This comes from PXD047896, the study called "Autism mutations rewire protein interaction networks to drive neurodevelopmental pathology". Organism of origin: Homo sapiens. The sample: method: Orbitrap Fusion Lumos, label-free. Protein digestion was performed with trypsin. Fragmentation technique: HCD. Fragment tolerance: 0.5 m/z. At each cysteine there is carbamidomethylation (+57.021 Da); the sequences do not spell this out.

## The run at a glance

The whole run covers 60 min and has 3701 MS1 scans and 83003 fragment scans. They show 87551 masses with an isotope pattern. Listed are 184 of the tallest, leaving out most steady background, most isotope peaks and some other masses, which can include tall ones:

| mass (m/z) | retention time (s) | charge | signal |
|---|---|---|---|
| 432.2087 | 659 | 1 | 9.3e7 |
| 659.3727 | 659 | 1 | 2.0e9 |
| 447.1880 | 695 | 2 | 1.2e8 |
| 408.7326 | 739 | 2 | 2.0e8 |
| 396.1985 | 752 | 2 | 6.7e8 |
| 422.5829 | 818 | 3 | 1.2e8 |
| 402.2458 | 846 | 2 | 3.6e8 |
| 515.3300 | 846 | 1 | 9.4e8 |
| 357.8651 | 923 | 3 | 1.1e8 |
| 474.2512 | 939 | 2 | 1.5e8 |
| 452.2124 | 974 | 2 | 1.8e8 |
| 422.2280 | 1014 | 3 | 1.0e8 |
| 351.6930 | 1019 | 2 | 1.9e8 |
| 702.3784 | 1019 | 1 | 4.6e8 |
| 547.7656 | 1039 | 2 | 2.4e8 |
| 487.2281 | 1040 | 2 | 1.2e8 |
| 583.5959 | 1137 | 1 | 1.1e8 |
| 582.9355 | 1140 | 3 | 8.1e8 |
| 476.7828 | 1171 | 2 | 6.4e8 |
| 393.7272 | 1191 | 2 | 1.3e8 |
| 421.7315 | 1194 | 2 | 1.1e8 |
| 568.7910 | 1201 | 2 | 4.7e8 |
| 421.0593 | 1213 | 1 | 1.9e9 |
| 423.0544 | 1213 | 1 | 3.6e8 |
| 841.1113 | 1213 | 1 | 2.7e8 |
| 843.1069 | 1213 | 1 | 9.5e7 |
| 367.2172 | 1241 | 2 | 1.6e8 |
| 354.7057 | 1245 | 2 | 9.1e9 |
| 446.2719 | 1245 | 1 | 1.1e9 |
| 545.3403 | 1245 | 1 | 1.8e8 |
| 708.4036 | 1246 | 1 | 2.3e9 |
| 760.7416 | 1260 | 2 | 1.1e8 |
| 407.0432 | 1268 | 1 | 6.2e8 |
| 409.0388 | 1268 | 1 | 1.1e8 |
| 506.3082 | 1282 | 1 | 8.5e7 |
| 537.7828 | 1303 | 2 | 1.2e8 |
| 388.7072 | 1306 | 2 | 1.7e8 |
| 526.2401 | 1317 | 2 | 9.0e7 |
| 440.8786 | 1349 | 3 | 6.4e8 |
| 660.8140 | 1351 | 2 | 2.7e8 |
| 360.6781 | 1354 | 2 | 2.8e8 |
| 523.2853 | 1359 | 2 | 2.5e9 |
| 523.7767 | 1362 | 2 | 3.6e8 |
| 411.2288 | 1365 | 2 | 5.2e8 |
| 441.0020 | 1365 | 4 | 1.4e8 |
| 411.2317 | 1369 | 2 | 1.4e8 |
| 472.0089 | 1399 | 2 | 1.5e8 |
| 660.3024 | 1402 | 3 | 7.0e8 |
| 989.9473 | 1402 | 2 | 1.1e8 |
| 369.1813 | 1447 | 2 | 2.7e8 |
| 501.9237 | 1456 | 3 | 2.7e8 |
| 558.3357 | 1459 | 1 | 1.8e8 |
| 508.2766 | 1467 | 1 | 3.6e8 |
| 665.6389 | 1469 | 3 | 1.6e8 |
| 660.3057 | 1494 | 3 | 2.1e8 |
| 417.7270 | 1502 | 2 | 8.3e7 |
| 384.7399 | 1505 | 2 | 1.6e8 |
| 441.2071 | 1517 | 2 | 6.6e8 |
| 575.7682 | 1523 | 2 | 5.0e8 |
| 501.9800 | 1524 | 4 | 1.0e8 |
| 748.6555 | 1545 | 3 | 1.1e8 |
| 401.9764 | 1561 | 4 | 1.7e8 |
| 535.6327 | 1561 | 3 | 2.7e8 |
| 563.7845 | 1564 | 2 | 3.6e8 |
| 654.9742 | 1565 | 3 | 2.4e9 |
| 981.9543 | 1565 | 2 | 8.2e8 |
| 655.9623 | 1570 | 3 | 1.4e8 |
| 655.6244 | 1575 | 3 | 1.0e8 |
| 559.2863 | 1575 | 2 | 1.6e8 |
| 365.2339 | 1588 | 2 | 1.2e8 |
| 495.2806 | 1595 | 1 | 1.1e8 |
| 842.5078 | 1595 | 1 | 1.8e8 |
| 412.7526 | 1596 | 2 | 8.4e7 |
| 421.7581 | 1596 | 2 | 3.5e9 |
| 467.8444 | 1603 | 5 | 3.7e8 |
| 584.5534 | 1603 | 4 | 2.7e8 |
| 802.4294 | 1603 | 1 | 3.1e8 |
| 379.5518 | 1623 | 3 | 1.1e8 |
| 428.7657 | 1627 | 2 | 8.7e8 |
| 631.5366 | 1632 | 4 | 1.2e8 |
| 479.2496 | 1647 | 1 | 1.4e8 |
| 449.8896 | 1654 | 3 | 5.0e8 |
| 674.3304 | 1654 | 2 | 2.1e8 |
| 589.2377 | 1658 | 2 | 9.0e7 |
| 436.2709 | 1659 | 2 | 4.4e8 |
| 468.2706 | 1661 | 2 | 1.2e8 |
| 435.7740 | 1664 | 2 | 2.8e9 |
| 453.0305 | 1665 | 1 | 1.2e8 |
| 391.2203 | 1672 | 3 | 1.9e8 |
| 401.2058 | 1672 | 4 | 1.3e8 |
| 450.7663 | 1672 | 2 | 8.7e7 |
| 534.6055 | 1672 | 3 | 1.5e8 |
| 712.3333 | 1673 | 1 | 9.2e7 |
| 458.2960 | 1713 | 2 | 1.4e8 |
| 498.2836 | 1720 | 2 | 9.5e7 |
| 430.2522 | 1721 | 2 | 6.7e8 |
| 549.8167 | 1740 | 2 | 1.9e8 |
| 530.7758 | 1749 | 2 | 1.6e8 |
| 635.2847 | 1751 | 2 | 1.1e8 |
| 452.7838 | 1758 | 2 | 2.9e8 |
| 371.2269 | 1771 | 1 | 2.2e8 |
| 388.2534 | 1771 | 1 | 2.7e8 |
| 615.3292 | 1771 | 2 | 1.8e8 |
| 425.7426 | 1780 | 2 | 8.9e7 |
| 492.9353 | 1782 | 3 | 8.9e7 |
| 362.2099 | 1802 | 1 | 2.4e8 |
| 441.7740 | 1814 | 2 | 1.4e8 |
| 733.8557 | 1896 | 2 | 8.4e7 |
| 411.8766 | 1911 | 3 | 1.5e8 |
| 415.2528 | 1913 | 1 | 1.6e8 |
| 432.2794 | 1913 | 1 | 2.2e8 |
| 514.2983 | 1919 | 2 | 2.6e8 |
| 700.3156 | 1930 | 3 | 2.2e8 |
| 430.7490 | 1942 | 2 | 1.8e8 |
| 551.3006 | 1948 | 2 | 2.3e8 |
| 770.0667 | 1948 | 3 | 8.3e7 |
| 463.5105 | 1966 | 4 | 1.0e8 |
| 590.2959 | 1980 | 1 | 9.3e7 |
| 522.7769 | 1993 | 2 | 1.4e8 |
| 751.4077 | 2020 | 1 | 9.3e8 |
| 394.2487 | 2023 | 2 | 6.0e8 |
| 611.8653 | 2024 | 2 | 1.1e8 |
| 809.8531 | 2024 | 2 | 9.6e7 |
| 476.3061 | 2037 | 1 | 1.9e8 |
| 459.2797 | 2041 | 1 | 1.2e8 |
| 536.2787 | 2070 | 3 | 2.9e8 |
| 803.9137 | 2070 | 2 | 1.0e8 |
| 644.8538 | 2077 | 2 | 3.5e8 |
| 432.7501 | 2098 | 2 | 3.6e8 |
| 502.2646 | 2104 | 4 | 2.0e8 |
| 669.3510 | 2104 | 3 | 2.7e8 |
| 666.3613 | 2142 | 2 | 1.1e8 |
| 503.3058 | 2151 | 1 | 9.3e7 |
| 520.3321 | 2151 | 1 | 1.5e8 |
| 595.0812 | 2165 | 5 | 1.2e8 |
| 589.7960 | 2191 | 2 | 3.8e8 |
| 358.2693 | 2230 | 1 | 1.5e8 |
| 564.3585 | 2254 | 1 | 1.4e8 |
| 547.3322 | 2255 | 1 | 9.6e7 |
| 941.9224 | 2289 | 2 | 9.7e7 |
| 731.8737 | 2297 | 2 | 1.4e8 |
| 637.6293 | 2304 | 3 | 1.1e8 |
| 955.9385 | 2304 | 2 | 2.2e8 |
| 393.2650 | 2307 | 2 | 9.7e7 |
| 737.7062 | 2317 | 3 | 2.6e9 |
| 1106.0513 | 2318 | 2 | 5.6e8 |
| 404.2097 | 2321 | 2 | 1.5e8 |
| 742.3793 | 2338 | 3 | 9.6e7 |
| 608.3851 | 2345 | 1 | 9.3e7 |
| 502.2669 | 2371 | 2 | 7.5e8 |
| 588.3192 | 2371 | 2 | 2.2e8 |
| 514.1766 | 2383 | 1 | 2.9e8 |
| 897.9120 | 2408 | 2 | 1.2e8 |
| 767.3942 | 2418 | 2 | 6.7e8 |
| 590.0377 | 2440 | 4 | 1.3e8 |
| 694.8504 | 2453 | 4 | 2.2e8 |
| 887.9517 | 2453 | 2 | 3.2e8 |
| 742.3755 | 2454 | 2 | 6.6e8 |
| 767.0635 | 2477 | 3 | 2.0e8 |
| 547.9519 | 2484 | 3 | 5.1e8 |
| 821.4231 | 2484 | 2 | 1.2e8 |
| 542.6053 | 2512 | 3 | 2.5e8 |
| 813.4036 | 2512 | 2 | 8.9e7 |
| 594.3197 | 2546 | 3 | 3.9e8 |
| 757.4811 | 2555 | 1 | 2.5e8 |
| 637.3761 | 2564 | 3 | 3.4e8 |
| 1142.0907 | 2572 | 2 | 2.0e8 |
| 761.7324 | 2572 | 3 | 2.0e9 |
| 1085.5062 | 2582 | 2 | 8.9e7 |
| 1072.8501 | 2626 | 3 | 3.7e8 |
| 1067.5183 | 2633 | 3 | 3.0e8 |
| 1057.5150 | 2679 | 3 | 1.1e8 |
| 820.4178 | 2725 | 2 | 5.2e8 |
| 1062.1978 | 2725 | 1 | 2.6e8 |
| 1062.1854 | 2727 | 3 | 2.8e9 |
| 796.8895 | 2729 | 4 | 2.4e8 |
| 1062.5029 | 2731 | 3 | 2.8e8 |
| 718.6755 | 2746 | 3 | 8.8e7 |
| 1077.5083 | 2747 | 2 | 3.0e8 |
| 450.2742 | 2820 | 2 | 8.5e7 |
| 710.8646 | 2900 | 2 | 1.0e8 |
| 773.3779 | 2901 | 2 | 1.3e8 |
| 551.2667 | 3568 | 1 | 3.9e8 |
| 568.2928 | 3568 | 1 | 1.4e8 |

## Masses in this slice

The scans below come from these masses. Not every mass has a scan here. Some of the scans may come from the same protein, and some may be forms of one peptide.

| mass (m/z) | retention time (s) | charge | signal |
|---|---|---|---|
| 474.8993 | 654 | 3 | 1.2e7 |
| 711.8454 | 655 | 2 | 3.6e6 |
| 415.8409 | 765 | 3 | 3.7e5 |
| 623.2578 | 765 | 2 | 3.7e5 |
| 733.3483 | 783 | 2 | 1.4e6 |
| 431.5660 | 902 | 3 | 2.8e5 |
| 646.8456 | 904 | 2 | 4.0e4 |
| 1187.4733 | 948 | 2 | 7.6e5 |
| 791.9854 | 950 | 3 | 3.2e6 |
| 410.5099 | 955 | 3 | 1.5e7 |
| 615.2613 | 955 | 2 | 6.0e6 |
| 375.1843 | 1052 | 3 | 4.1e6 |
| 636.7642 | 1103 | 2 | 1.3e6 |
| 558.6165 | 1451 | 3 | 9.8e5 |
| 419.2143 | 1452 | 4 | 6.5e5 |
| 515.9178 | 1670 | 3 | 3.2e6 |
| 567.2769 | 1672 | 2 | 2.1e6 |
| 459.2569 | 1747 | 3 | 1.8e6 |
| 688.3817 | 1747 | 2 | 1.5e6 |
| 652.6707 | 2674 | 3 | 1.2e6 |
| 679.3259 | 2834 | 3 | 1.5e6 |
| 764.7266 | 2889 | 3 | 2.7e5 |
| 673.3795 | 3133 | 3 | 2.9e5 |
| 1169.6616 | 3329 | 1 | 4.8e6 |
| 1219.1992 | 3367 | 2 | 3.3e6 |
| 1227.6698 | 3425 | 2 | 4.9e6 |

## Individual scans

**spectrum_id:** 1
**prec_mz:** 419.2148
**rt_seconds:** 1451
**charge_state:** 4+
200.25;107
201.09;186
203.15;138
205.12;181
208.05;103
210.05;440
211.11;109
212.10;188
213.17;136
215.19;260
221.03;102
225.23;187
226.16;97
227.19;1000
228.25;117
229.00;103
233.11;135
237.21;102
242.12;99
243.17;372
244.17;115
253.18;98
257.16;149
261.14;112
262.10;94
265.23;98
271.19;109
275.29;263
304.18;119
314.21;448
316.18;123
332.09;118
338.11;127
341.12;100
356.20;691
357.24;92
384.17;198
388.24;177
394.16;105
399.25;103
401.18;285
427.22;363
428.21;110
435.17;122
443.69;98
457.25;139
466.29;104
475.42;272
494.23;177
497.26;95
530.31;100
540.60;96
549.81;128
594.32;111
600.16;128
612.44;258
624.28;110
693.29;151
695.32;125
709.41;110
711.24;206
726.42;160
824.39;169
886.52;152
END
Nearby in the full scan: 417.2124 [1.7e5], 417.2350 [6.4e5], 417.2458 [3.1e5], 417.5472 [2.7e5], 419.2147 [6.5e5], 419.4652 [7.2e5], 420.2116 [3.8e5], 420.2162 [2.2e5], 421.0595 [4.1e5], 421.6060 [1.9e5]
Peaks accounted for: y2+ (275.29) | y3+ (388.24) | y4+ (475.42) | y5+ (612.44) | y6+ (726.42) | y7+ (886.52) | y7++ (443.69) | y8++ (494.23) | y10++ (624.28) | b2+ (227.19) | b3+ (356.20) | b4+ (427.22) | y2-H2O+ (257.16) | y6-NH3+ (709.41) | a4+ (399.25) | a5+ (530.31) | b3+ 13C (357.24) | b4+ 13C (428.21)
Match: LLEAMETCNHSLKK
Estimated confidence: very high, 99%
Protein: 5'-3' exoribonuclease 1 (XRN1, Q8IZH2)

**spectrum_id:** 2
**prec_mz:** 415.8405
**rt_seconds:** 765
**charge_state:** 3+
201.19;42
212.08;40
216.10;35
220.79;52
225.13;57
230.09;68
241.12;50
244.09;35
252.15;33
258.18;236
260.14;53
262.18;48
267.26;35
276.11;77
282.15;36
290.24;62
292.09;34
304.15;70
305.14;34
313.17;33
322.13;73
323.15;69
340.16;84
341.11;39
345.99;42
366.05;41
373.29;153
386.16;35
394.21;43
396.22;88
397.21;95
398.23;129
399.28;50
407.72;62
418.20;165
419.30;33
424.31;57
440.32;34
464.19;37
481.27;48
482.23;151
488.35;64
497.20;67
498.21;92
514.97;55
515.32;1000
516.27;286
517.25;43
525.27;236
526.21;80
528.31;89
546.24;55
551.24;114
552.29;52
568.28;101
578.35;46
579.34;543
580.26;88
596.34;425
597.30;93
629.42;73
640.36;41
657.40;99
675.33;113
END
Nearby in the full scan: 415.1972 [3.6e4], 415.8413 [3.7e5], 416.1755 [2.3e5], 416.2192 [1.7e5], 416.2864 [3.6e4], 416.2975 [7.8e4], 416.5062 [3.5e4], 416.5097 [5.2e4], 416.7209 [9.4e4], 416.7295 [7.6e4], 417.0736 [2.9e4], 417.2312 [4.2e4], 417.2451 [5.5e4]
Peaks accounted for: y3+ (482.23) | y4+ (579.34) | b3+ (340.16) | b4+ (397.21) | b5+ (525.27) | b6+ (596.34) | b5+ 13C (526.21) | y4+ 13C (580.26) | b6+ 13C (597.30)
Match: DSHGQAAPCM(ox)R
Estimated confidence: high, 95%
Protein: Protein FAM117B (FAM117B, Q6P1L5)

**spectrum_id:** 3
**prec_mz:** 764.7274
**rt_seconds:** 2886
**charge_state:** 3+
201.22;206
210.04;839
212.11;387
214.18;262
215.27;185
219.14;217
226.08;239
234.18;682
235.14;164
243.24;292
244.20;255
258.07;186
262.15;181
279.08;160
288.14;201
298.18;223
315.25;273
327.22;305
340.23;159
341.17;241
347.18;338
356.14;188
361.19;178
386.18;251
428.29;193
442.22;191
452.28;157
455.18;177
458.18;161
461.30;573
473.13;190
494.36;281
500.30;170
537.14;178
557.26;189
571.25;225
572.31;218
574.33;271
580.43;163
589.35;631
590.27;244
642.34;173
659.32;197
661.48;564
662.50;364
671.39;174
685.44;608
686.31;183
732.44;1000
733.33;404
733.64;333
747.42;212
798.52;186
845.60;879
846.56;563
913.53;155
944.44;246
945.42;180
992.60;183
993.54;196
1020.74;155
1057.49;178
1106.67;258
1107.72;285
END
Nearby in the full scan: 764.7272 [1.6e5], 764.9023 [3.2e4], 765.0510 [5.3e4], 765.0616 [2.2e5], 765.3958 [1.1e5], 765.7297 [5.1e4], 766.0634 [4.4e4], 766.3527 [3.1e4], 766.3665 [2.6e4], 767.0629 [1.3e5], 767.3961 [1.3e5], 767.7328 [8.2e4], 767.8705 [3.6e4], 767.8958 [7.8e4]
Peaks accounted for: y2+ (234.18) | y3+ (347.18) | y4+ (461.30) | y5+ (574.33) | y6+ (661.48) | y7+ (732.44) | y8+ (845.60) | y9+ (992.60) | y10+ (1106.67) | b2+ (219.14) | b5+ (589.35) | b9+ (944.44) | b10+ (1057.49) | b5-H2O+ (571.25) | b5+ 13C (590.27) | y7+ 13C (733.33) | y8+ 13C (846.56) | b9+ 13C (945.42)
Match: MSNKQPNSGIENFLASLNISK
Estimated confidence: very high, 99%
Protein: 5'-3' exoribonuclease 1 (XRN1, Q8IZH2)

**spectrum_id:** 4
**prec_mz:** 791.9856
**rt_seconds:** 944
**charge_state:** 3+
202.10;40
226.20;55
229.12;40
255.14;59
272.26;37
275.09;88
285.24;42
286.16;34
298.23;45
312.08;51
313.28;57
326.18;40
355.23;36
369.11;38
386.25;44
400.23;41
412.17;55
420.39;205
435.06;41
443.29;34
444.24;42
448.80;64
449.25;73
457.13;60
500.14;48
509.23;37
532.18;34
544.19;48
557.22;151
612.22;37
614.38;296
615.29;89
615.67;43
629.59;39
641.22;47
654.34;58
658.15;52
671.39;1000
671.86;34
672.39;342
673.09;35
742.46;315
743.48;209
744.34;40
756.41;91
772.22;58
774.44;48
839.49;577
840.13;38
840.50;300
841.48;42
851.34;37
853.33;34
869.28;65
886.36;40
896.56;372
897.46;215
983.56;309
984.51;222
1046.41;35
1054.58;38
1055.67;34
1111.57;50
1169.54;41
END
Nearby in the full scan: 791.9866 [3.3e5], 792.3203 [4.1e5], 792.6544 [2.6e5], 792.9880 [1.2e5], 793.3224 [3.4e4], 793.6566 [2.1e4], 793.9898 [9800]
Peaks accounted for: y2+ (272.26) | y4+ (386.25) | y5+ (443.29) | y7+ (557.22) | y8+ (614.38) | y9+ (671.39) | y10+ (742.46) | y11+ (839.49) | y11++ (420.39) | y12+ (896.56) | y12++ (448.80) | y13+ (983.56) | y14+ (1054.58) | y15+ (1111.57) | b3+ (202.10) | b8+ (544.19) | b12+ (886.36) | b13+ (1046.41) | y9-NH3+ (654.34) | b5-H2O+ (298.23) | b6-H2O+ (355.23) | y8+ 13C (615.29) | y12+ 13C (897.46) | y13+ 13C (984.51)
Match: SGGGGGGNNNGGCCGGASGPAGGGGGGGPR
Estimated confidence: very high, 99%
Protein: Protein FAM117B (FAM117B, Q6P1L5)

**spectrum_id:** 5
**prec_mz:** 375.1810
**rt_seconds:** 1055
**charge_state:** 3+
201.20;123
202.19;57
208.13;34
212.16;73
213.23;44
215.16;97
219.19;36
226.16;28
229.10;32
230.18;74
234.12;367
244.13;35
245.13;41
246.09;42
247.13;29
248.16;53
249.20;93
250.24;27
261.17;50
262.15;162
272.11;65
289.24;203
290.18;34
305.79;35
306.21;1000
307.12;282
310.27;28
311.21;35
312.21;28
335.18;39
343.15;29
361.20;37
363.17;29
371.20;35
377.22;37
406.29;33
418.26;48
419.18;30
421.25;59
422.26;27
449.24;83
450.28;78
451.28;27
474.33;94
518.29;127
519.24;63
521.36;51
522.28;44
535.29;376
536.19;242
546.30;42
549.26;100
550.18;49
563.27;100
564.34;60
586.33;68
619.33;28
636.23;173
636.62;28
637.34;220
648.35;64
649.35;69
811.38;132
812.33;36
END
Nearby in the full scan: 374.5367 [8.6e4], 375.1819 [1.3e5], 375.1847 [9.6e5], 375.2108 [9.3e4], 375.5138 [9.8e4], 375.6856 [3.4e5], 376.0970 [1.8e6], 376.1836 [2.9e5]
Peaks accounted for: no assignments
Match: unidentified

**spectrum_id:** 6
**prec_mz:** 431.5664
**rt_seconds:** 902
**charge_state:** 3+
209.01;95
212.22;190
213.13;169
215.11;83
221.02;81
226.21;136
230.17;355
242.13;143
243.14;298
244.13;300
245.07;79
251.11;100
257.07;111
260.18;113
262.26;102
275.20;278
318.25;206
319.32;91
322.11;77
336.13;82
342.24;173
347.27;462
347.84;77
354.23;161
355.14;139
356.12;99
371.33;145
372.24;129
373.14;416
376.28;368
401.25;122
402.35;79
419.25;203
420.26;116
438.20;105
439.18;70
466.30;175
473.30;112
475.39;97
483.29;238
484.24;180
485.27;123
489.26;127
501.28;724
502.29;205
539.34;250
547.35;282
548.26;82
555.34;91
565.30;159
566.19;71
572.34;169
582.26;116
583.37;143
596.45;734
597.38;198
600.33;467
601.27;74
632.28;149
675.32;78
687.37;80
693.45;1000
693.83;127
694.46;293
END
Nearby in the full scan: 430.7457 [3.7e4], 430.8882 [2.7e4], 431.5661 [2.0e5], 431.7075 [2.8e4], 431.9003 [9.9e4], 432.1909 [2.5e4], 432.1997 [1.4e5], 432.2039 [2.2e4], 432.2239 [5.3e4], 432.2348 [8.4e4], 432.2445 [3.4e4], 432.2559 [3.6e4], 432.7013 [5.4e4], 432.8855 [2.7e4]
Peaks accounted for: y2+ (275.20) | y3+ (376.28) | y4+ (539.34) | y5+ (596.45) | y6+ (693.45) | y6++ (347.27) | b2+ (243.14) | b4+ (501.28) | b4++ (251.11) | b5+ (600.33) | y6-H2O+ (675.32) | b3-H2O+ (354.23) | b4-H2O+ (483.29) | b4+ 13C (502.29) | y5+ 13C (597.38) | b5+ 13C (601.27)
Match: KNEEVPGYTKK
Estimated confidence: very high, 99%
Protein: 5'-3' exoribonuclease 1 (XRN1, Q8IZH2)

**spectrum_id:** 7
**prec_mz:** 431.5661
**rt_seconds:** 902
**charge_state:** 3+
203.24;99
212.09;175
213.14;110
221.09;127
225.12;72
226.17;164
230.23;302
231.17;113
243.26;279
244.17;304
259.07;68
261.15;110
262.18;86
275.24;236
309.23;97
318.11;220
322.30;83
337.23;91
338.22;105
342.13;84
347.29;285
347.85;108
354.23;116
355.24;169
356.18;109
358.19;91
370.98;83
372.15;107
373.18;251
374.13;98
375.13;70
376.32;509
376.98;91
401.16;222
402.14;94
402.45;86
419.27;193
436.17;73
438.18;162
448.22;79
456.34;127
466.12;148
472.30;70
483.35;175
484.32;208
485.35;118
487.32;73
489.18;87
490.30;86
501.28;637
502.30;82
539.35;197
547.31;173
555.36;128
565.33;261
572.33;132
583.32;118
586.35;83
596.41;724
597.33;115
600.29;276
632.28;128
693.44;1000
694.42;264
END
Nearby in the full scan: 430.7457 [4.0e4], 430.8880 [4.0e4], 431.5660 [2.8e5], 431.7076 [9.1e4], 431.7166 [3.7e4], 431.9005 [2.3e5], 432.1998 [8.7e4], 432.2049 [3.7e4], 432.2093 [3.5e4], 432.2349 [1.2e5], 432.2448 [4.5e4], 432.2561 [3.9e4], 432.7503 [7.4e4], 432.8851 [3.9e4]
Same precursor as scan 6 and at about the same time. Recurring here: scan 6's b4+, b5+, y2+, y3+, y4+, y5+, y6+ and y6++.
Peaks accounted for: y2+ (275.24) | y3+ (376.32) | y4+ (539.35) | y5+ (596.41) | y6+ (693.44) | y6++ (347.29) | b2+ (243.26) | b3+ (372.15) | b4+ (501.28) | b5+ (600.29) | b2-H2O+ (225.12) | b3-H2O+ (354.23) | b3-NH3+ (355.24) | b4+ 13C (502.30) | y5+ 13C (597.33) | y6+ 13C (694.42)
Match: KNEEVPGYTKK
Estimated confidence: very high, 99%
Protein: 5'-3' exoribonuclease 1 (XRN1, Q8IZH2)

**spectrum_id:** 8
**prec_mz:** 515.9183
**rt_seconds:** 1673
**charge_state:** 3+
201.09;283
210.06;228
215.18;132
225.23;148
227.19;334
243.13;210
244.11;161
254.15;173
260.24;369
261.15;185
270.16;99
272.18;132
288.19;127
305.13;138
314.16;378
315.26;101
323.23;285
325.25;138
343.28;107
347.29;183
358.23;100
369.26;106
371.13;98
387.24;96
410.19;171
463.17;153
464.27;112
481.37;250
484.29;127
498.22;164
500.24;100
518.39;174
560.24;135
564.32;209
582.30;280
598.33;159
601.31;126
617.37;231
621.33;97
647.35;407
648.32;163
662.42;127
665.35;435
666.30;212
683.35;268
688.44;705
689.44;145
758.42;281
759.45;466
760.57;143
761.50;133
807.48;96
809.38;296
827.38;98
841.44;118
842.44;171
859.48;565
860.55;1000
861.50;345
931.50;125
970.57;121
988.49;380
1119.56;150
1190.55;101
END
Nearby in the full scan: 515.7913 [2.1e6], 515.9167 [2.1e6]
Compared with scan 1, this peptide measures about 128.10 Da lighter. The peaks in common include scan 1's b2+. Moved by the same mass: that scan's y3+ to 260.24 (y2+ here), y4+ to 347.29 (y3+ here), y5+ to 484.29 (y4+ here), y6+ to 598.33 (y5+ here), y7+ to 758.42 (y6+ here).
Peaks accounted for: y2+ (260.24) | y3+ (347.29) | y4+ (484.29) | y5+ (598.33) | y6+ (758.42) | y7+ (859.48) | y8+ (988.49) | y9+ (1119.56) | y9++ (560.24) | y10+ (1190.55) | b2+ (227.19) | y7-NH3+ (842.44)
Match: LLEAMETCNHSLK
Estimated confidence: very high, 99%
Protein: 5'-3' exoribonuclease 1 (XRN1, Q8IZH2)

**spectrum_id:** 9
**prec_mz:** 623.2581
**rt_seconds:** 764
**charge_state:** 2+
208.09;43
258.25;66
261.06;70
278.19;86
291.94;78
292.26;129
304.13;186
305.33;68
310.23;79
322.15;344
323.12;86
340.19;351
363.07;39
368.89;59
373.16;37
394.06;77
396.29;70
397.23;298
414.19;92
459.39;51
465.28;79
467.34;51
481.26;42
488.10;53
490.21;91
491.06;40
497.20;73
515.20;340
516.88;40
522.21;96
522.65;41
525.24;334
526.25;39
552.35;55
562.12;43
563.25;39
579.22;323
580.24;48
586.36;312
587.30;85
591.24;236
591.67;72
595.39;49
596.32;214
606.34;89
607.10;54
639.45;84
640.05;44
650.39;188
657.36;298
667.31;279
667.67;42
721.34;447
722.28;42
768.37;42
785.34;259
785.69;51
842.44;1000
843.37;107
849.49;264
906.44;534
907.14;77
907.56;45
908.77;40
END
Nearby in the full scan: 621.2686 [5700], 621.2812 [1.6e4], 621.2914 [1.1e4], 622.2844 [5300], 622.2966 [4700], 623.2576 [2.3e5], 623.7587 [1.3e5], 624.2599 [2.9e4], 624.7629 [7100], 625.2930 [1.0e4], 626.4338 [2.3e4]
The same neutral mass as scan 2, at another charge and at about the same time. Shared peaks include that scan's b3+, b4+, b5+, b6+ and y4+.
Peaks accounted for: y2+ (322.15) | y4+ (579.22) | y5+ (650.39) | y6+ (721.34) | y7+ (849.49) | y8+ (906.44) | y9++ (522.21) | b3+ (340.19) | b4+ (397.23) | b5+ (525.24) | b6+ (596.32) | b7+ (667.31) | y2-H2O+ (304.13) | y3-NH3+ (465.28) | b5+ 13C (526.25) | y4+ 13C (580.24) | y6+ 13C (722.28)
Match: DSHGQAAPCM(ox)R
Estimated confidence: very high, 98%
Protein: Protein FAM117B (FAM117B, Q6P1L5)

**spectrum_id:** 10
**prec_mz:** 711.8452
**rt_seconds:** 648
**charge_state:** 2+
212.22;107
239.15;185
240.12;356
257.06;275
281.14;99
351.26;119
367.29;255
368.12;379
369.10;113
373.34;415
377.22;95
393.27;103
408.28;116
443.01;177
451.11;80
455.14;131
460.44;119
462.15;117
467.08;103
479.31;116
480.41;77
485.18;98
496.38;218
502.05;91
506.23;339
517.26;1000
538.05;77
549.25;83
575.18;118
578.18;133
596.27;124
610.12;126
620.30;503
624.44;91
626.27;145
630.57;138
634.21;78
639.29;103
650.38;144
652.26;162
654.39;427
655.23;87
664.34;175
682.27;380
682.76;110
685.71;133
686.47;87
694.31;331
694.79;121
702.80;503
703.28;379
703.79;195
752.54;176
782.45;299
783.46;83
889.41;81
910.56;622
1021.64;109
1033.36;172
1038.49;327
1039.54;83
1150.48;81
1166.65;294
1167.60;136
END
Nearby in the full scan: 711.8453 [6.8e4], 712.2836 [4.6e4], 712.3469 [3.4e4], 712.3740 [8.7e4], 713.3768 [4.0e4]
Peaks accounted for: y3+ (373.34) | y4+ (460.44) | y5+ (517.26) | y6+ (654.39) | y7+ (782.45) | y8+ (910.56) | y9+ (1038.49) | y10+ (1166.65) | b2+ (257.06) | b2-H2O+ (239.15) | b2-NH3+ (240.12) | b3-H2O+ (367.29) | b3-NH3+ (368.12) | b4-NH3+ (496.38) | b5-NH3+ (624.44) | b7-NH3+ (889.41) | a4+ (485.18) | parent-H2O++ (702.80) | b3-NH3+ 13C (369.10) | y6+ 13C (655.23) | y7+ 13C (783.46) | y9+ 13C (1039.54) | y10+ 13C (1167.60)
Match: QQQQQQHGSPTR
Estimated confidence: very high, 99%
Protein: Protein FAM117B (FAM117B, Q6P1L5)

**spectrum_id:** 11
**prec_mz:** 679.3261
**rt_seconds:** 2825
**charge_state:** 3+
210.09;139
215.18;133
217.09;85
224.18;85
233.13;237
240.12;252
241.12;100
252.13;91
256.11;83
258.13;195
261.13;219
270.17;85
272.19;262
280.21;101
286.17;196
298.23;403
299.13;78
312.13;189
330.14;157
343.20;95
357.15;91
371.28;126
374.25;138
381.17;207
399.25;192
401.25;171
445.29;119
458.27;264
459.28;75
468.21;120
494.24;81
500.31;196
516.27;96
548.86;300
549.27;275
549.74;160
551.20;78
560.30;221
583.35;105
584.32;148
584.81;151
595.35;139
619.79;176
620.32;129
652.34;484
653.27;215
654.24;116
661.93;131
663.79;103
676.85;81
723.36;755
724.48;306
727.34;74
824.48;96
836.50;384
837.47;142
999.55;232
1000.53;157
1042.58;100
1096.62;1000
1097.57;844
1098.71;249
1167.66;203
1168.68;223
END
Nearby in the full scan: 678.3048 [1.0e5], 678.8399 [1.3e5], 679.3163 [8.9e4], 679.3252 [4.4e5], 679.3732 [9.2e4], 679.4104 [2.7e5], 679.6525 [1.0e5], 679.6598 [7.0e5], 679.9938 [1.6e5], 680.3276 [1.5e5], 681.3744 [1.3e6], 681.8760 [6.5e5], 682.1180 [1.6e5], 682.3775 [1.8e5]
Peaks accounted for: y2+ (272.19) | y3+ (458.27) | y4+ (595.35) | y4++ (298.23) | y5+ (652.34) | y6+ (723.36) | y7+ (836.50) | y8+ (999.55) | y8++ (500.31) | y9+ (1096.62) | y9++ (548.86) | y10+ (1167.66) | y11++ (619.79) | y12++ (676.85) | y13++ (727.34) | b3-H3PO4+ (258.13) | b4-H3PO4+ (371.28) | y10++ or b5+ (584.32) | y3+ 13C (459.28) | y5+ 13C (653.27) | y6+ 13C (724.48) | y7+ 13C (837.47) | y8+ 13C (1000.53) | y9+ 13C (1097.57)
Match: TS(ph)SLDTLAAPYLAGHWPR
Estimated confidence: low, 40%
Other possibilities: TSS(ph)LDTLAAPYLAGHWPR - low, 40%; TSSLDT(ph)LAAPYLAGHWPR - very low, 15%
Protein: Protein FAM117B (FAM117B, Q6P1L5)

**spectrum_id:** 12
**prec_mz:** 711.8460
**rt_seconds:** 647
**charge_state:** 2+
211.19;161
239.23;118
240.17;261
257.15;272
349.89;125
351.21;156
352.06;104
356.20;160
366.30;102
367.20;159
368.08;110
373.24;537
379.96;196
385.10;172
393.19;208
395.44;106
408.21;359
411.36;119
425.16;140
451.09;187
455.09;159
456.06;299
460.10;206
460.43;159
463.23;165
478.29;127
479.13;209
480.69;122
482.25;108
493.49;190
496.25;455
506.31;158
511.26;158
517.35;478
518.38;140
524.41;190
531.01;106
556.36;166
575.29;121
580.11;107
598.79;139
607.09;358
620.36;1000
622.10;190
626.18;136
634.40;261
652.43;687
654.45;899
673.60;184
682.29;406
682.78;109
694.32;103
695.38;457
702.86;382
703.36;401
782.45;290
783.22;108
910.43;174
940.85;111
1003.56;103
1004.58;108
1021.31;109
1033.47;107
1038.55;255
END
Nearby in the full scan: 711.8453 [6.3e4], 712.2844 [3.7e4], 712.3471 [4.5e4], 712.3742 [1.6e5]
The same precursor as scan 10 and at about the same time. Recurring here: scan 10's b2+, y3+, y4+, y5+, y6+, y7+, y8+ and y9+.
Peaks accounted for: y3+ (373.24) | y4+ (460.43) | y5+ (517.35) | y6+ (654.45) | y7+ (782.45) | y8+ (910.43) | y9+ (1038.55) | b2+ (257.15) | b3+ (385.10) | y3-NH3+ (356.20) | b2-H2O+ (239.23) | b2-NH3+ (240.17) | b3-H2O+ (367.20) | b4-NH3+ (496.25) | b9-NH3+ (1033.47) | parent-H2O++ (702.86) | y5+ 13C (518.38)
Match: QQQQQQHGSPTR
Estimated confidence: very high, 99%
Protein: Protein FAM117B (FAM117B, Q6P1L5)

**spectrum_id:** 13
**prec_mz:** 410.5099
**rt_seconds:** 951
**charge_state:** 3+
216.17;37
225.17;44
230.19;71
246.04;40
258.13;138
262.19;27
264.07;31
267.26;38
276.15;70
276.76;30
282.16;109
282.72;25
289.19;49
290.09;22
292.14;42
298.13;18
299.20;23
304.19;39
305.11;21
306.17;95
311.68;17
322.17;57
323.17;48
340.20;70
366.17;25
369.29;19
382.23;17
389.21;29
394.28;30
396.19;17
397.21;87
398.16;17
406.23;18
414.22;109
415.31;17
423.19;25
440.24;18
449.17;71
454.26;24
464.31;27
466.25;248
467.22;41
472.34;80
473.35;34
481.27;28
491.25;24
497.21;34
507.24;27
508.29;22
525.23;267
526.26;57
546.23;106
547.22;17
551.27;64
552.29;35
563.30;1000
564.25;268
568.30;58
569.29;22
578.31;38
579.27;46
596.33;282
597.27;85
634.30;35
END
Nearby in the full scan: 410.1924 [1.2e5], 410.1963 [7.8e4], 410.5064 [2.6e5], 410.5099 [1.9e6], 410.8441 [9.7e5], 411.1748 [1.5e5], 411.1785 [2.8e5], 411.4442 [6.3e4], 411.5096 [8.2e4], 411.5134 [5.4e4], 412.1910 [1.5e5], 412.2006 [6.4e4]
Relative to scan 2, the neutral mass is about 15.99 Da lighter. Shared peaks include scan 2's b3+, b4+, b5+ and b6+. Shifted by that mass: that scan's y3+ to 466.25, y4+ to 563.30.
Peaks accounted for: y2+ (306.17) | y3+ (466.25) | y4+ (563.30) | y4++ (282.16) | y5+ (634.30) | b3+ (340.20) | b4+ (397.21) | b5+ (525.23) | b6+ (596.33) | y4-NH3+ (546.23) | b3-H2O+ (322.17) | b4+ 13C (398.16) | y3+ 13C (467.22) | b5+ 13C (526.26) | y4-NH3+ 13C (547.22) | y4+ 13C (564.25) | b6+ 13C (597.27)
Match: DSHGQAAPCMR
Estimated confidence: very high, 99%
Protein: Protein FAM117B (FAM117B, Q6P1L5)

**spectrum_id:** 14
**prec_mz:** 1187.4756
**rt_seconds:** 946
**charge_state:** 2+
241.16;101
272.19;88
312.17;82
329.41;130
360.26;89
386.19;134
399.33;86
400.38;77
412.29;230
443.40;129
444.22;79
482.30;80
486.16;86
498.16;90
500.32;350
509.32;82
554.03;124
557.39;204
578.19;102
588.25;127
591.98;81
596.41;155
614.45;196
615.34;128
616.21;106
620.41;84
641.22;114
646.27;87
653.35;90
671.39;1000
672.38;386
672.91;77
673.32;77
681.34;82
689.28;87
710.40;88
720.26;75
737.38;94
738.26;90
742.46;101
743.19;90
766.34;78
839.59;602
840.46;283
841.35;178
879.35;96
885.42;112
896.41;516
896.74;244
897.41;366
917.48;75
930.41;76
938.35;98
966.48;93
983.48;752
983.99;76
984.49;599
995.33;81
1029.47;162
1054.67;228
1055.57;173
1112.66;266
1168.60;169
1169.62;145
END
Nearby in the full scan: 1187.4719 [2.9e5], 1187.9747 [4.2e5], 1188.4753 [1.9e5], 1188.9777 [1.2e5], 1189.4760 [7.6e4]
Same neutral mass as scan 4, at another charge and at about the same time. Recurring here: scan 4's y7+, y8+, y9+, y10+, y11+, y12+, y13+ and y14+.
Peaks accounted for: y2+ (272.19) | y3+ (329.41) | y4+ (386.19) | y5+ (443.40) | y6+ (500.32) | y7+ (557.39) | y8+ (614.45) | y9+ (671.39) | y10+ (742.46) | y11+ (839.59) | y12+ (896.41) | y13+ (983.48) | y14+ (1054.67) | y16+ (1168.60) | y3-NH3+ (312.17) | y6-H2O+ (482.30) | y8-H2O+ (596.41) | y9-H2O+ (653.35) | y13-NH3+ (966.48) | b4-H2O+ (241.16) | b7-H2O+ (412.29) | b9-NH3+ (641.22) | b13-NH3+ (1029.47) | y9+ 13C (672.38) | y11+ 13C (840.46) | y14+ 13C (1055.57) | y16+ 13C (1169.62)
Match: SGGGGGGNNNGGCCGGASGPAGGGGGGGPR
Estimated confidence: very high, 99%
Protein: Protein FAM117B (FAM117B, Q6P1L5)

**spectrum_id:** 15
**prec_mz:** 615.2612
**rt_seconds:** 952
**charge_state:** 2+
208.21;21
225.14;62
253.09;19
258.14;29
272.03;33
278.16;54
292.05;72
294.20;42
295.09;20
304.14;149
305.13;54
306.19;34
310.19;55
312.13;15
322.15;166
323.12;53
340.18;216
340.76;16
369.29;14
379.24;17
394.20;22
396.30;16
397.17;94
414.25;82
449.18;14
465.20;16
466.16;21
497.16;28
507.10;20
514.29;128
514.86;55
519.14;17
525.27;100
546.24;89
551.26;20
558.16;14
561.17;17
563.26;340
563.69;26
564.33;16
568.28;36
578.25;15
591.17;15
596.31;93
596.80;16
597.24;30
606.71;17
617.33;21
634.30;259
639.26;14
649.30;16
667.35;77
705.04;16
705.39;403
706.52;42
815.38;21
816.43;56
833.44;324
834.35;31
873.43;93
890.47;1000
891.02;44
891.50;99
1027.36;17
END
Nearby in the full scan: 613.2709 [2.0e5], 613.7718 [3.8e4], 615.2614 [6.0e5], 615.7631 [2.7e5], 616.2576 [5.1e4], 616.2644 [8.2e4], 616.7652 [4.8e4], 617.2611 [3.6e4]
The same neutral mass as scan 13, in a different charge state and at about the same time. Shared peaks include scan 13's b3+, b4+, b5+, b6+, y2+, y3+, y4+ and y5+.
Peaks accounted for: y2+ (306.19) | y3+ (466.16) | y4+ (563.26) | y5+ (634.30) | y6+ (705.39) | y7+ (833.44) | y8+ (890.47) | y9++ (514.29) | b3+ (340.18) | b4+ (397.17) | b5+ (525.27) | b6+ (596.31) | b7+ (667.35) | y4-NH3+ (546.24) | y5-NH3+ (617.33) | y7-H2O+ (815.38) | y7-NH3+ (816.43) | y8-NH3+ (873.43) | b3-H2O+ (322.15) | a6+ (568.28) | y6+ 13C (706.52) | y7+ 13C (834.35)
Match: DSHGQAAPCMR
Estimated confidence: very high, 99%
Protein: Protein FAM117B (FAM117B, Q6P1L5)

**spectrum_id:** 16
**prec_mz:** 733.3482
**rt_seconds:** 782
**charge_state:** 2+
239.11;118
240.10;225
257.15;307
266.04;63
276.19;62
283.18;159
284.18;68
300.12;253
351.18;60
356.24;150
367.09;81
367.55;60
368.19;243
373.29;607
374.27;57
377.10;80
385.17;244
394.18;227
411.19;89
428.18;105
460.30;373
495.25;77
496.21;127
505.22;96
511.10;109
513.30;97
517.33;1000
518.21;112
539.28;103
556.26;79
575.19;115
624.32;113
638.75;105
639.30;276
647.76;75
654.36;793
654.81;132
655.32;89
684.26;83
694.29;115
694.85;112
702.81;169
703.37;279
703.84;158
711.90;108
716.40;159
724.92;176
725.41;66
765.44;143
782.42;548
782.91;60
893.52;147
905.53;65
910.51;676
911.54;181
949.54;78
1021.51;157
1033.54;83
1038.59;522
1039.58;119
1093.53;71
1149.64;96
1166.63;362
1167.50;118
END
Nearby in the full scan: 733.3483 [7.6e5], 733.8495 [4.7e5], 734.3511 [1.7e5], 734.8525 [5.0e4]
Compared with scan 12, the neutral mass is about 43.00 Da heavier. Shared peaks include that scan's y3+, y4+, y5+, y6+, y7+, y8+ and y9+. Shifted by that mass: that scan's b2+ to 300.12, b3+ to 428.18.
Peaks accounted for: y2+ (276.19) | y3+ (373.29) | y4+ (460.30) | y5+ (517.33) | y6+ (654.36) | y7+ (782.42) | y8+ (910.51) | y9+ (1038.59) | y10+ (1166.63) | y11++ (647.76) | b2+ (300.12) | b3+ (428.18) | b4+ (556.26) | b5+ (684.26) | b7+ (949.54) | b9+ (1093.53) | y3-NH3+ (356.24) | y7-NH3+ (765.44) | y8-NH3+ (893.52) | y9-NH3+ (1021.51) | b2-NH3+ (283.18) | b3-NH3+ (411.19) | b4-NH3+ (539.28) | y3+ 13C (374.27) | y5+ 13C (518.21) | y8+ 13C (911.54) | y9+ 13C (1039.58) | y10+ 13C (1167.50)
Match: (carb)-QQQQQQHGSPTR
Estimated confidence: moderate, 75%
Protein: Protein FAM117B (FAM117B, Q6P1L5), if the peptide is right

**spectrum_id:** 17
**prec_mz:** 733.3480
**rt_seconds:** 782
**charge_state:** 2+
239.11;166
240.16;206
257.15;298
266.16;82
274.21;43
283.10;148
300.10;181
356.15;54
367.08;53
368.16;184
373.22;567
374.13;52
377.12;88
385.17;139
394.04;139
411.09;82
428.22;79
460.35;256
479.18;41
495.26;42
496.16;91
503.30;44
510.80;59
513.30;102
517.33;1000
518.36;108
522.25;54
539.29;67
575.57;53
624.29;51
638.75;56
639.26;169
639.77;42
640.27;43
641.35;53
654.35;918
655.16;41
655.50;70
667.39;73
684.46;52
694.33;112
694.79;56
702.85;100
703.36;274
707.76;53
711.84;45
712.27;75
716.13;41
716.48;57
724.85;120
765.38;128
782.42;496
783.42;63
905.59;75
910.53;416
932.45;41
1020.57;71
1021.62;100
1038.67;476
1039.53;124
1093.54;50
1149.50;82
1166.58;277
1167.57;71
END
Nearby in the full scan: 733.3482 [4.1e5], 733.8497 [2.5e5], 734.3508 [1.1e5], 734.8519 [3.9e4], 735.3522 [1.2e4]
Compared with scan 12, the neutral mass is about 43.00 Da heavier. The peaks in common include scan 12's y3+, y4+, y5+, y6+, y7+, y8+ and y9+. Shifted by that mass: that scan's b2+ to 300.10, b3+ to 428.22.
Peaks accounted for: y3+ (373.22) | y4+ (460.35) | y5+ (517.33) | y6+ (654.35) | y7+ (782.42) | y8+ (910.53) | y9+ (1038.67) | y10+ (1166.58) | b2+ (300.10) | b3+ (428.22) | b5+ (684.46) | b9+ (1093.54) | y3-NH3+ (356.15) | y7-NH3+ (765.38) | y9-H2O+ (1020.57) | y10-NH3+ (1149.50) | b2-NH3+ (283.10) | b3-NH3+ (411.09) | b4-NH3+ (539.29) | b5-NH3+ (667.39) | b7-NH3+ (932.45) | y3+ 13C (374.13) | y5+ 13C (518.36) | y6+ 13C (655.16) | y7+ 13C (783.42) | y9+ 13C (1039.53) | y10+ 13C (1167.57)
Match: (carb)-QQQQQQHGSPTR
Estimated confidence: low, 55%
Protein: Protein FAM117B (FAM117B, Q6P1L5), if the peptide is right

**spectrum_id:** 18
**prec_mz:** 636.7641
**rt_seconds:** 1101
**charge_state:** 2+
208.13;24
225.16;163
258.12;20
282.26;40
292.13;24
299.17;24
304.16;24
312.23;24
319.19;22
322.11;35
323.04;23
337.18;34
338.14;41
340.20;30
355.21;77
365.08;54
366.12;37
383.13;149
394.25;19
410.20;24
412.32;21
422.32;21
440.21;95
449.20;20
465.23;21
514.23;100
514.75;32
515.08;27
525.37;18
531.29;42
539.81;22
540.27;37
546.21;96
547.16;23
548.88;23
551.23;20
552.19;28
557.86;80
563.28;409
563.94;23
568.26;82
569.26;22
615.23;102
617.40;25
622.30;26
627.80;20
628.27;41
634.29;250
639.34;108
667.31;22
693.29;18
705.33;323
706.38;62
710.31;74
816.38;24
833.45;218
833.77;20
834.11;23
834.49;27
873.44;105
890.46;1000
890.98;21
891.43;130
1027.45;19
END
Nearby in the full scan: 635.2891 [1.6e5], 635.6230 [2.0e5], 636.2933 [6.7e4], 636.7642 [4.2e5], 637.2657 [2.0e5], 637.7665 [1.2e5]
Against scan 13, this peptide measures about 43.01 Da heavier. Recurring here: that scan's y4+ and y5+. Moved by the same mass: scan 13's b3+ to 383.13, b4+ to 440.21, b5+ to 568.26, b6+ to 639.34.
Peaks accounted for: y4+ (563.28) | y5+ (634.29) | y6+ (705.33) | y7+ (833.45) | y8+ (890.46) | y9+ (1027.45) | y9++ (514.23) | y10++ (557.86) | b3+ (383.13) | b4+ (440.21) | b5+ (568.26) | b6+ (639.34) | b7+ (710.31) | y3-NH3+ (449.20) | y4-NH3+ (546.21) | y7-NH3+ (816.38) | y8-NH3+ (873.44) | b3-H2O+ (365.08) | b4-H2O+ (422.32) | b5-NH3+ (551.23) | b6-NH3+ (622.30) | b7-NH3+ (693.29) | a3+ (355.21) | a5+ (540.27) | parent-H2O++ (627.80) | y4-NH3+ 13C (547.16) | b5+ 13C (569.26) | y6+ 13C (706.38)
Match: (carb)-DSHGQAAPCMR
Estimated confidence: high, 90%
Protein: Protein FAM117B (FAM117B, Q6P1L5)

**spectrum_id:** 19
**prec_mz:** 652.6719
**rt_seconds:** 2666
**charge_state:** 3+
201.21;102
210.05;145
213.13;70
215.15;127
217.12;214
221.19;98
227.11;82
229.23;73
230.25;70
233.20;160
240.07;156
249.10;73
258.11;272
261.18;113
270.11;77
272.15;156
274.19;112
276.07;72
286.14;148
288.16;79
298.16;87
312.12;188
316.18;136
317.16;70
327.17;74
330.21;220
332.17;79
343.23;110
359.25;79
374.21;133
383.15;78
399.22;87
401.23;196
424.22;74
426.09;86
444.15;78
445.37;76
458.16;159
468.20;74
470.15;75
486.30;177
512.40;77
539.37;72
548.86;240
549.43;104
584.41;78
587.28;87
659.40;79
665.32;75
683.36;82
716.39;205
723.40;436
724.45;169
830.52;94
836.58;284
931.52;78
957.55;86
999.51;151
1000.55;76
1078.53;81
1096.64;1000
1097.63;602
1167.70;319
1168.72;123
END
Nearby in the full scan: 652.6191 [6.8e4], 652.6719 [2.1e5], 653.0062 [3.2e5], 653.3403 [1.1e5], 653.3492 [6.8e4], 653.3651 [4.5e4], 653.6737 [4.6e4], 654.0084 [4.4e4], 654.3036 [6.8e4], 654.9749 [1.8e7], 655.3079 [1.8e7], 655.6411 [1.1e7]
Peaks accounted for: y2+ (272.15) | y3+ (458.16) | y4++ (298.16) | y6+ (723.40) | y7+ (836.58) | y8+ (999.51) | y9+ (1096.64) | y9++ (548.86) | y10+ (1167.70) | y10++ (584.41) | b3+ (276.07) | b10+ (957.55) | b3-H2O+ (258.11) | b5-H2O+ (486.30) | b6-H2O+ (587.28) | y6+ 13C (724.45) | y8+ 13C (1000.55) | y9+ 13C (1097.63) | y10+ 13C (1168.72)
Match: TSSLDTLAAPYLAGHWPR
Estimated confidence: very high, 99%
Protein: Protein FAM117B (FAM117B, Q6P1L5)

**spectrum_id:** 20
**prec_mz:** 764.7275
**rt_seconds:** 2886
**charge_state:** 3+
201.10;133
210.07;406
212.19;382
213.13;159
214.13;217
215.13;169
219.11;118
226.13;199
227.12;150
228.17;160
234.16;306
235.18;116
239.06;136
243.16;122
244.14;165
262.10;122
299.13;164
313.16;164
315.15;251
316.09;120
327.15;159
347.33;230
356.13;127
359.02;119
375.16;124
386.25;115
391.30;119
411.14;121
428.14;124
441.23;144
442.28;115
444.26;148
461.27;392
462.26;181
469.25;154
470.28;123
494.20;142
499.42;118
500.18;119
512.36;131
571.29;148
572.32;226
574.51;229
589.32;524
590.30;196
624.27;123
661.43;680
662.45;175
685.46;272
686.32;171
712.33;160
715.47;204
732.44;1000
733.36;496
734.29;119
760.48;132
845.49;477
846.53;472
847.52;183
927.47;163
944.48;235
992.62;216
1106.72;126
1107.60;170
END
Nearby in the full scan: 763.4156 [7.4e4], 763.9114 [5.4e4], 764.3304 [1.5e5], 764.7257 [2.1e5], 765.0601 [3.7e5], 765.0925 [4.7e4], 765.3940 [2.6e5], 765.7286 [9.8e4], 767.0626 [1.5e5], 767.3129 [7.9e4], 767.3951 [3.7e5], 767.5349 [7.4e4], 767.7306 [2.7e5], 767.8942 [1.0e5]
Same precursor as scan 3 and at about the same time. The peaks in common include scan 3's y2+, y3+, y5+, y6+, y7+, y8+, y9+ and y10+.
Peaks accounted for: y2+ (234.16) | y3+ (347.33) | y5+ (574.51) | y6+ (661.43) | y7+ (732.44) | y8+ (845.49) | y9+ (992.62) | y10+ (1106.72) | b2+ (219.11) | b5+ (589.32) | b9+ (944.48) | b2-H2O+ (201.10) | b3-H2O+ (315.15) | b5-H2O+ (571.29) | b5-NH3+ (572.32) | b9-NH3+ (927.47) | y4+ or b4+ (461.27) | y7-NH3+ or b13-H2O++ (715.47) | b5+ 13C (590.30) | y6+ 13C (662.45) | y7+ 13C (733.36)
Match: MSNKQPNSGIENFLASLNISK
Estimated confidence: very high, 99%
Protein: 5'-3' exoribonuclease 1 (XRN1, Q8IZH2)

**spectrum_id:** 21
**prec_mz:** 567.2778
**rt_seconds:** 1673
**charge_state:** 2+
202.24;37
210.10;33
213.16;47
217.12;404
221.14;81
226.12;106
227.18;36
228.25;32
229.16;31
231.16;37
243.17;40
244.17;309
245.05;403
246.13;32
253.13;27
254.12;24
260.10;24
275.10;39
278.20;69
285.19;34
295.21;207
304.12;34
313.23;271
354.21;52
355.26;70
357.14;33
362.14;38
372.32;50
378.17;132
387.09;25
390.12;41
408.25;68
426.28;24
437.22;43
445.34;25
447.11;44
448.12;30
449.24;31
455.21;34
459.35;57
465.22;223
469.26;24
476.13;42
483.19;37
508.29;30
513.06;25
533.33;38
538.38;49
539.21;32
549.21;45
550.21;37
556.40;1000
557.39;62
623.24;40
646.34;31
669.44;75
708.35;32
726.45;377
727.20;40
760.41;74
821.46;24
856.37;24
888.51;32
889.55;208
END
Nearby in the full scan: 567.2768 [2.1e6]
Peaks accounted for: y2+ (244.17) | y3+ (372.32) | y4+ (459.35) | y5+ (556.40) | y6+ (669.44) | y7+ (726.45) | y8+ (889.55) | b2+ (245.05) | b3+ (408.25) | b4+ (465.22) | y2-H2O+ (226.12) | y5-H2O+ (538.38) | b3-H2O+ (390.12) | b4-H2O+ (447.11) | a2+ (217.12) | a4+ (437.22) | y5+ 13C (557.39)
Match: DEYGLPSQPK
Estimated confidence: very high, 99%
Protein: 5'-3' exoribonuclease 1 (XRN1, Q8IZH2)

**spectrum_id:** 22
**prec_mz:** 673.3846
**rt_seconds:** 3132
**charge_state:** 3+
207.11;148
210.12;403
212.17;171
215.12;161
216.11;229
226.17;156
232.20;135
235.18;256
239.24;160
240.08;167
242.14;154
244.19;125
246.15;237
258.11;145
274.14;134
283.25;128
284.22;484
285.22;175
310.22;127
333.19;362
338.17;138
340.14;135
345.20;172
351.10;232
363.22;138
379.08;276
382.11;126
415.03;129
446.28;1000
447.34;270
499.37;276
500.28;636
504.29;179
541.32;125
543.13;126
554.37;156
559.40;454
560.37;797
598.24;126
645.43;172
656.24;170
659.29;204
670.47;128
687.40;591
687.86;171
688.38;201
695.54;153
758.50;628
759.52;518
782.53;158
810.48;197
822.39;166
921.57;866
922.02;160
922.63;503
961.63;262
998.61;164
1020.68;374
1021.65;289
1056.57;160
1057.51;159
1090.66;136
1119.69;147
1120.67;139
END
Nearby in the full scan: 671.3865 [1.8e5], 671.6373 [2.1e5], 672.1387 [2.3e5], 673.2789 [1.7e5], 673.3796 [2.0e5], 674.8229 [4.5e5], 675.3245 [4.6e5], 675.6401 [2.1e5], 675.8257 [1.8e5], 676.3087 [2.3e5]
Peaks accounted for: y2+ (232.20) | y3+ (333.19) | y4+ (446.28) | y5+ (559.40) | y6+ (687.40) | y7+ (758.50) | y8+ (921.57) | y9+ (1020.68) | y10+ (1119.69) | y10++ (560.37) | b3+ (284.22) | b10+ (998.61) | b10++ (500.28) | y2-NH3+ (215.12) | b8-H2O+ (810.48) | y4+ 13C (447.34) | y9+ 13C (1021.65)
Match: GIIINETSAVVYAQLLTGR
Estimated confidence: high, 90%
Protein: 5'-3' exoribonuclease 1 (XRN1, Q8IZH2)

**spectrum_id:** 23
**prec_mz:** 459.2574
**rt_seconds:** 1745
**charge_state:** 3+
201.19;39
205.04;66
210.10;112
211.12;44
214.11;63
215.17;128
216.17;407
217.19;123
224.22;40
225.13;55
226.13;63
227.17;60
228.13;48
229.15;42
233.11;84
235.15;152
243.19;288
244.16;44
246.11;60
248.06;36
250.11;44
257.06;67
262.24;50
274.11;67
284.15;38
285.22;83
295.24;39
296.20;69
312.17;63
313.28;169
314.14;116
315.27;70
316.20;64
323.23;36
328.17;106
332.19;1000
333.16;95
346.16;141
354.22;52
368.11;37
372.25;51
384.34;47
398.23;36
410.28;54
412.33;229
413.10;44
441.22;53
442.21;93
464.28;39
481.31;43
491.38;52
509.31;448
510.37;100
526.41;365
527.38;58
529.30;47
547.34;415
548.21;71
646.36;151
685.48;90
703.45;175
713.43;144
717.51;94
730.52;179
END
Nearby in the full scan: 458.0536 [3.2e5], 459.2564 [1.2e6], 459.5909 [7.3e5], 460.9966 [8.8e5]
Peaks accounted for: y2+ (235.15) | y3+ (332.19) | y5+ (547.34) | y6+ (646.36) | y7+ (703.45) | b3+ (313.28) | b4+ (412.33) | b5+ (526.41) | b7+ (730.52) | y4-H2O+ (442.21) | y5-H2O+ (529.30) | b2-H2O+ (224.22) | b3-H2O+ (295.24) | b3-NH3+ (296.20) | b5-NH3+ (509.31) | b7-NH3+ (713.43) | a3+ (285.22) | b5-NH3+ 13C (510.37) | b5+ 13C (527.38) | y5+ 13C (548.21)
Match: KLAVNFGVSKPSE
Estimated confidence: very high, 99%
Protein: 5'-3' exoribonuclease 1 (XRN1, Q8IZH2)

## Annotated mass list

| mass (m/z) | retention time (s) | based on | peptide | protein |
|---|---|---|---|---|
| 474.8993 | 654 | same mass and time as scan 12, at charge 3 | QQQQQQHGSPTR | FAM117B |
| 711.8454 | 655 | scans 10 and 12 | QQQQQQHGSPTR | FAM117B |
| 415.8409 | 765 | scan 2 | DSHGQAAPCM(ox)R | FAM117B |
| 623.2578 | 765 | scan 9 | DSHGQAAPCM(ox)R | FAM117B |
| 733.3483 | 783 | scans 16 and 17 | (carb)-QQQQQQHGSPTR (uncertain) | FAM117B, if the peptide is right |
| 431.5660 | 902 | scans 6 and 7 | KNEEVPGYTKK | XRN1 |
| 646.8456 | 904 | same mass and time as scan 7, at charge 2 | KNEEVPGYTKK | XRN1 |
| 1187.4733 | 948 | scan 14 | SGGGGGGNNNGGCCGGASGPAGGGGGGGPR | FAM117B |
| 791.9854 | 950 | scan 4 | SGGGGGGNNNGGCCGGASGPAGGGGGGGPR | FAM117B |
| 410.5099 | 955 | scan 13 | DSHGQAAPCMR | FAM117B |
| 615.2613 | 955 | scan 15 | DSHGQAAPCMR | FAM117B |
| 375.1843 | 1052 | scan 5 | unknown | - |
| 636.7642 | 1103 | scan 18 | (carb)-DSHGQAAPCMR | FAM117B |
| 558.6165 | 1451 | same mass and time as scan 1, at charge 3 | LLEAMETCNHSLKK | XRN1 |
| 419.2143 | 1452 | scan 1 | LLEAMETCNHSLKK | XRN1 |
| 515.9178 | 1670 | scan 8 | LLEAMETCNHSLK | XRN1 |
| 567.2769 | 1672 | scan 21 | DEYGLPSQPK | XRN1 |
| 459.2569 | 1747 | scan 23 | KLAVNFGVSKPSE | XRN1 |
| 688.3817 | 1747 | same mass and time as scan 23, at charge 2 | KLAVNFGVSKPSE | XRN1 |
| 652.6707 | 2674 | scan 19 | TSSLDTLAAPYLAGHWPR | FAM117B |
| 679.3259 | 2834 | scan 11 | TS(ph)SLDTLAAPYLAGHWPR (site uncertain) | FAM117B |
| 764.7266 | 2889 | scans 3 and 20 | MSNKQPNSGIENFLASLNISK | XRN1 |
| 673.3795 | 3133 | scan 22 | GIIINETSAVVYAQLLTGR | XRN1 |
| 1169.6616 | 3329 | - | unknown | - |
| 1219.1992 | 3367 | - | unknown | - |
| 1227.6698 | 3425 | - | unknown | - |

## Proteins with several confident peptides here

- Scans 1, 3, 6, 7, 8, 20, 21, 22 and 23: 7 peptides of 5'-3' exoribonuclease 1 (XRN1, Q8IZH2). These scans cover residues 574-587, 786-804, 962-972, 1309-1329, 1392-1401 and 1694-1706 of its 1706 residues.
- Scans 2, 4, 9, 10, 11, 12, 13, 14, 15, 18 and 19: 4 peptides of Protein FAM117B (FAM117B, Q6P1L5). These scans cover residues 45-86 and 218-246 of its 589 residues. Scans 16 and 17 may belong here too.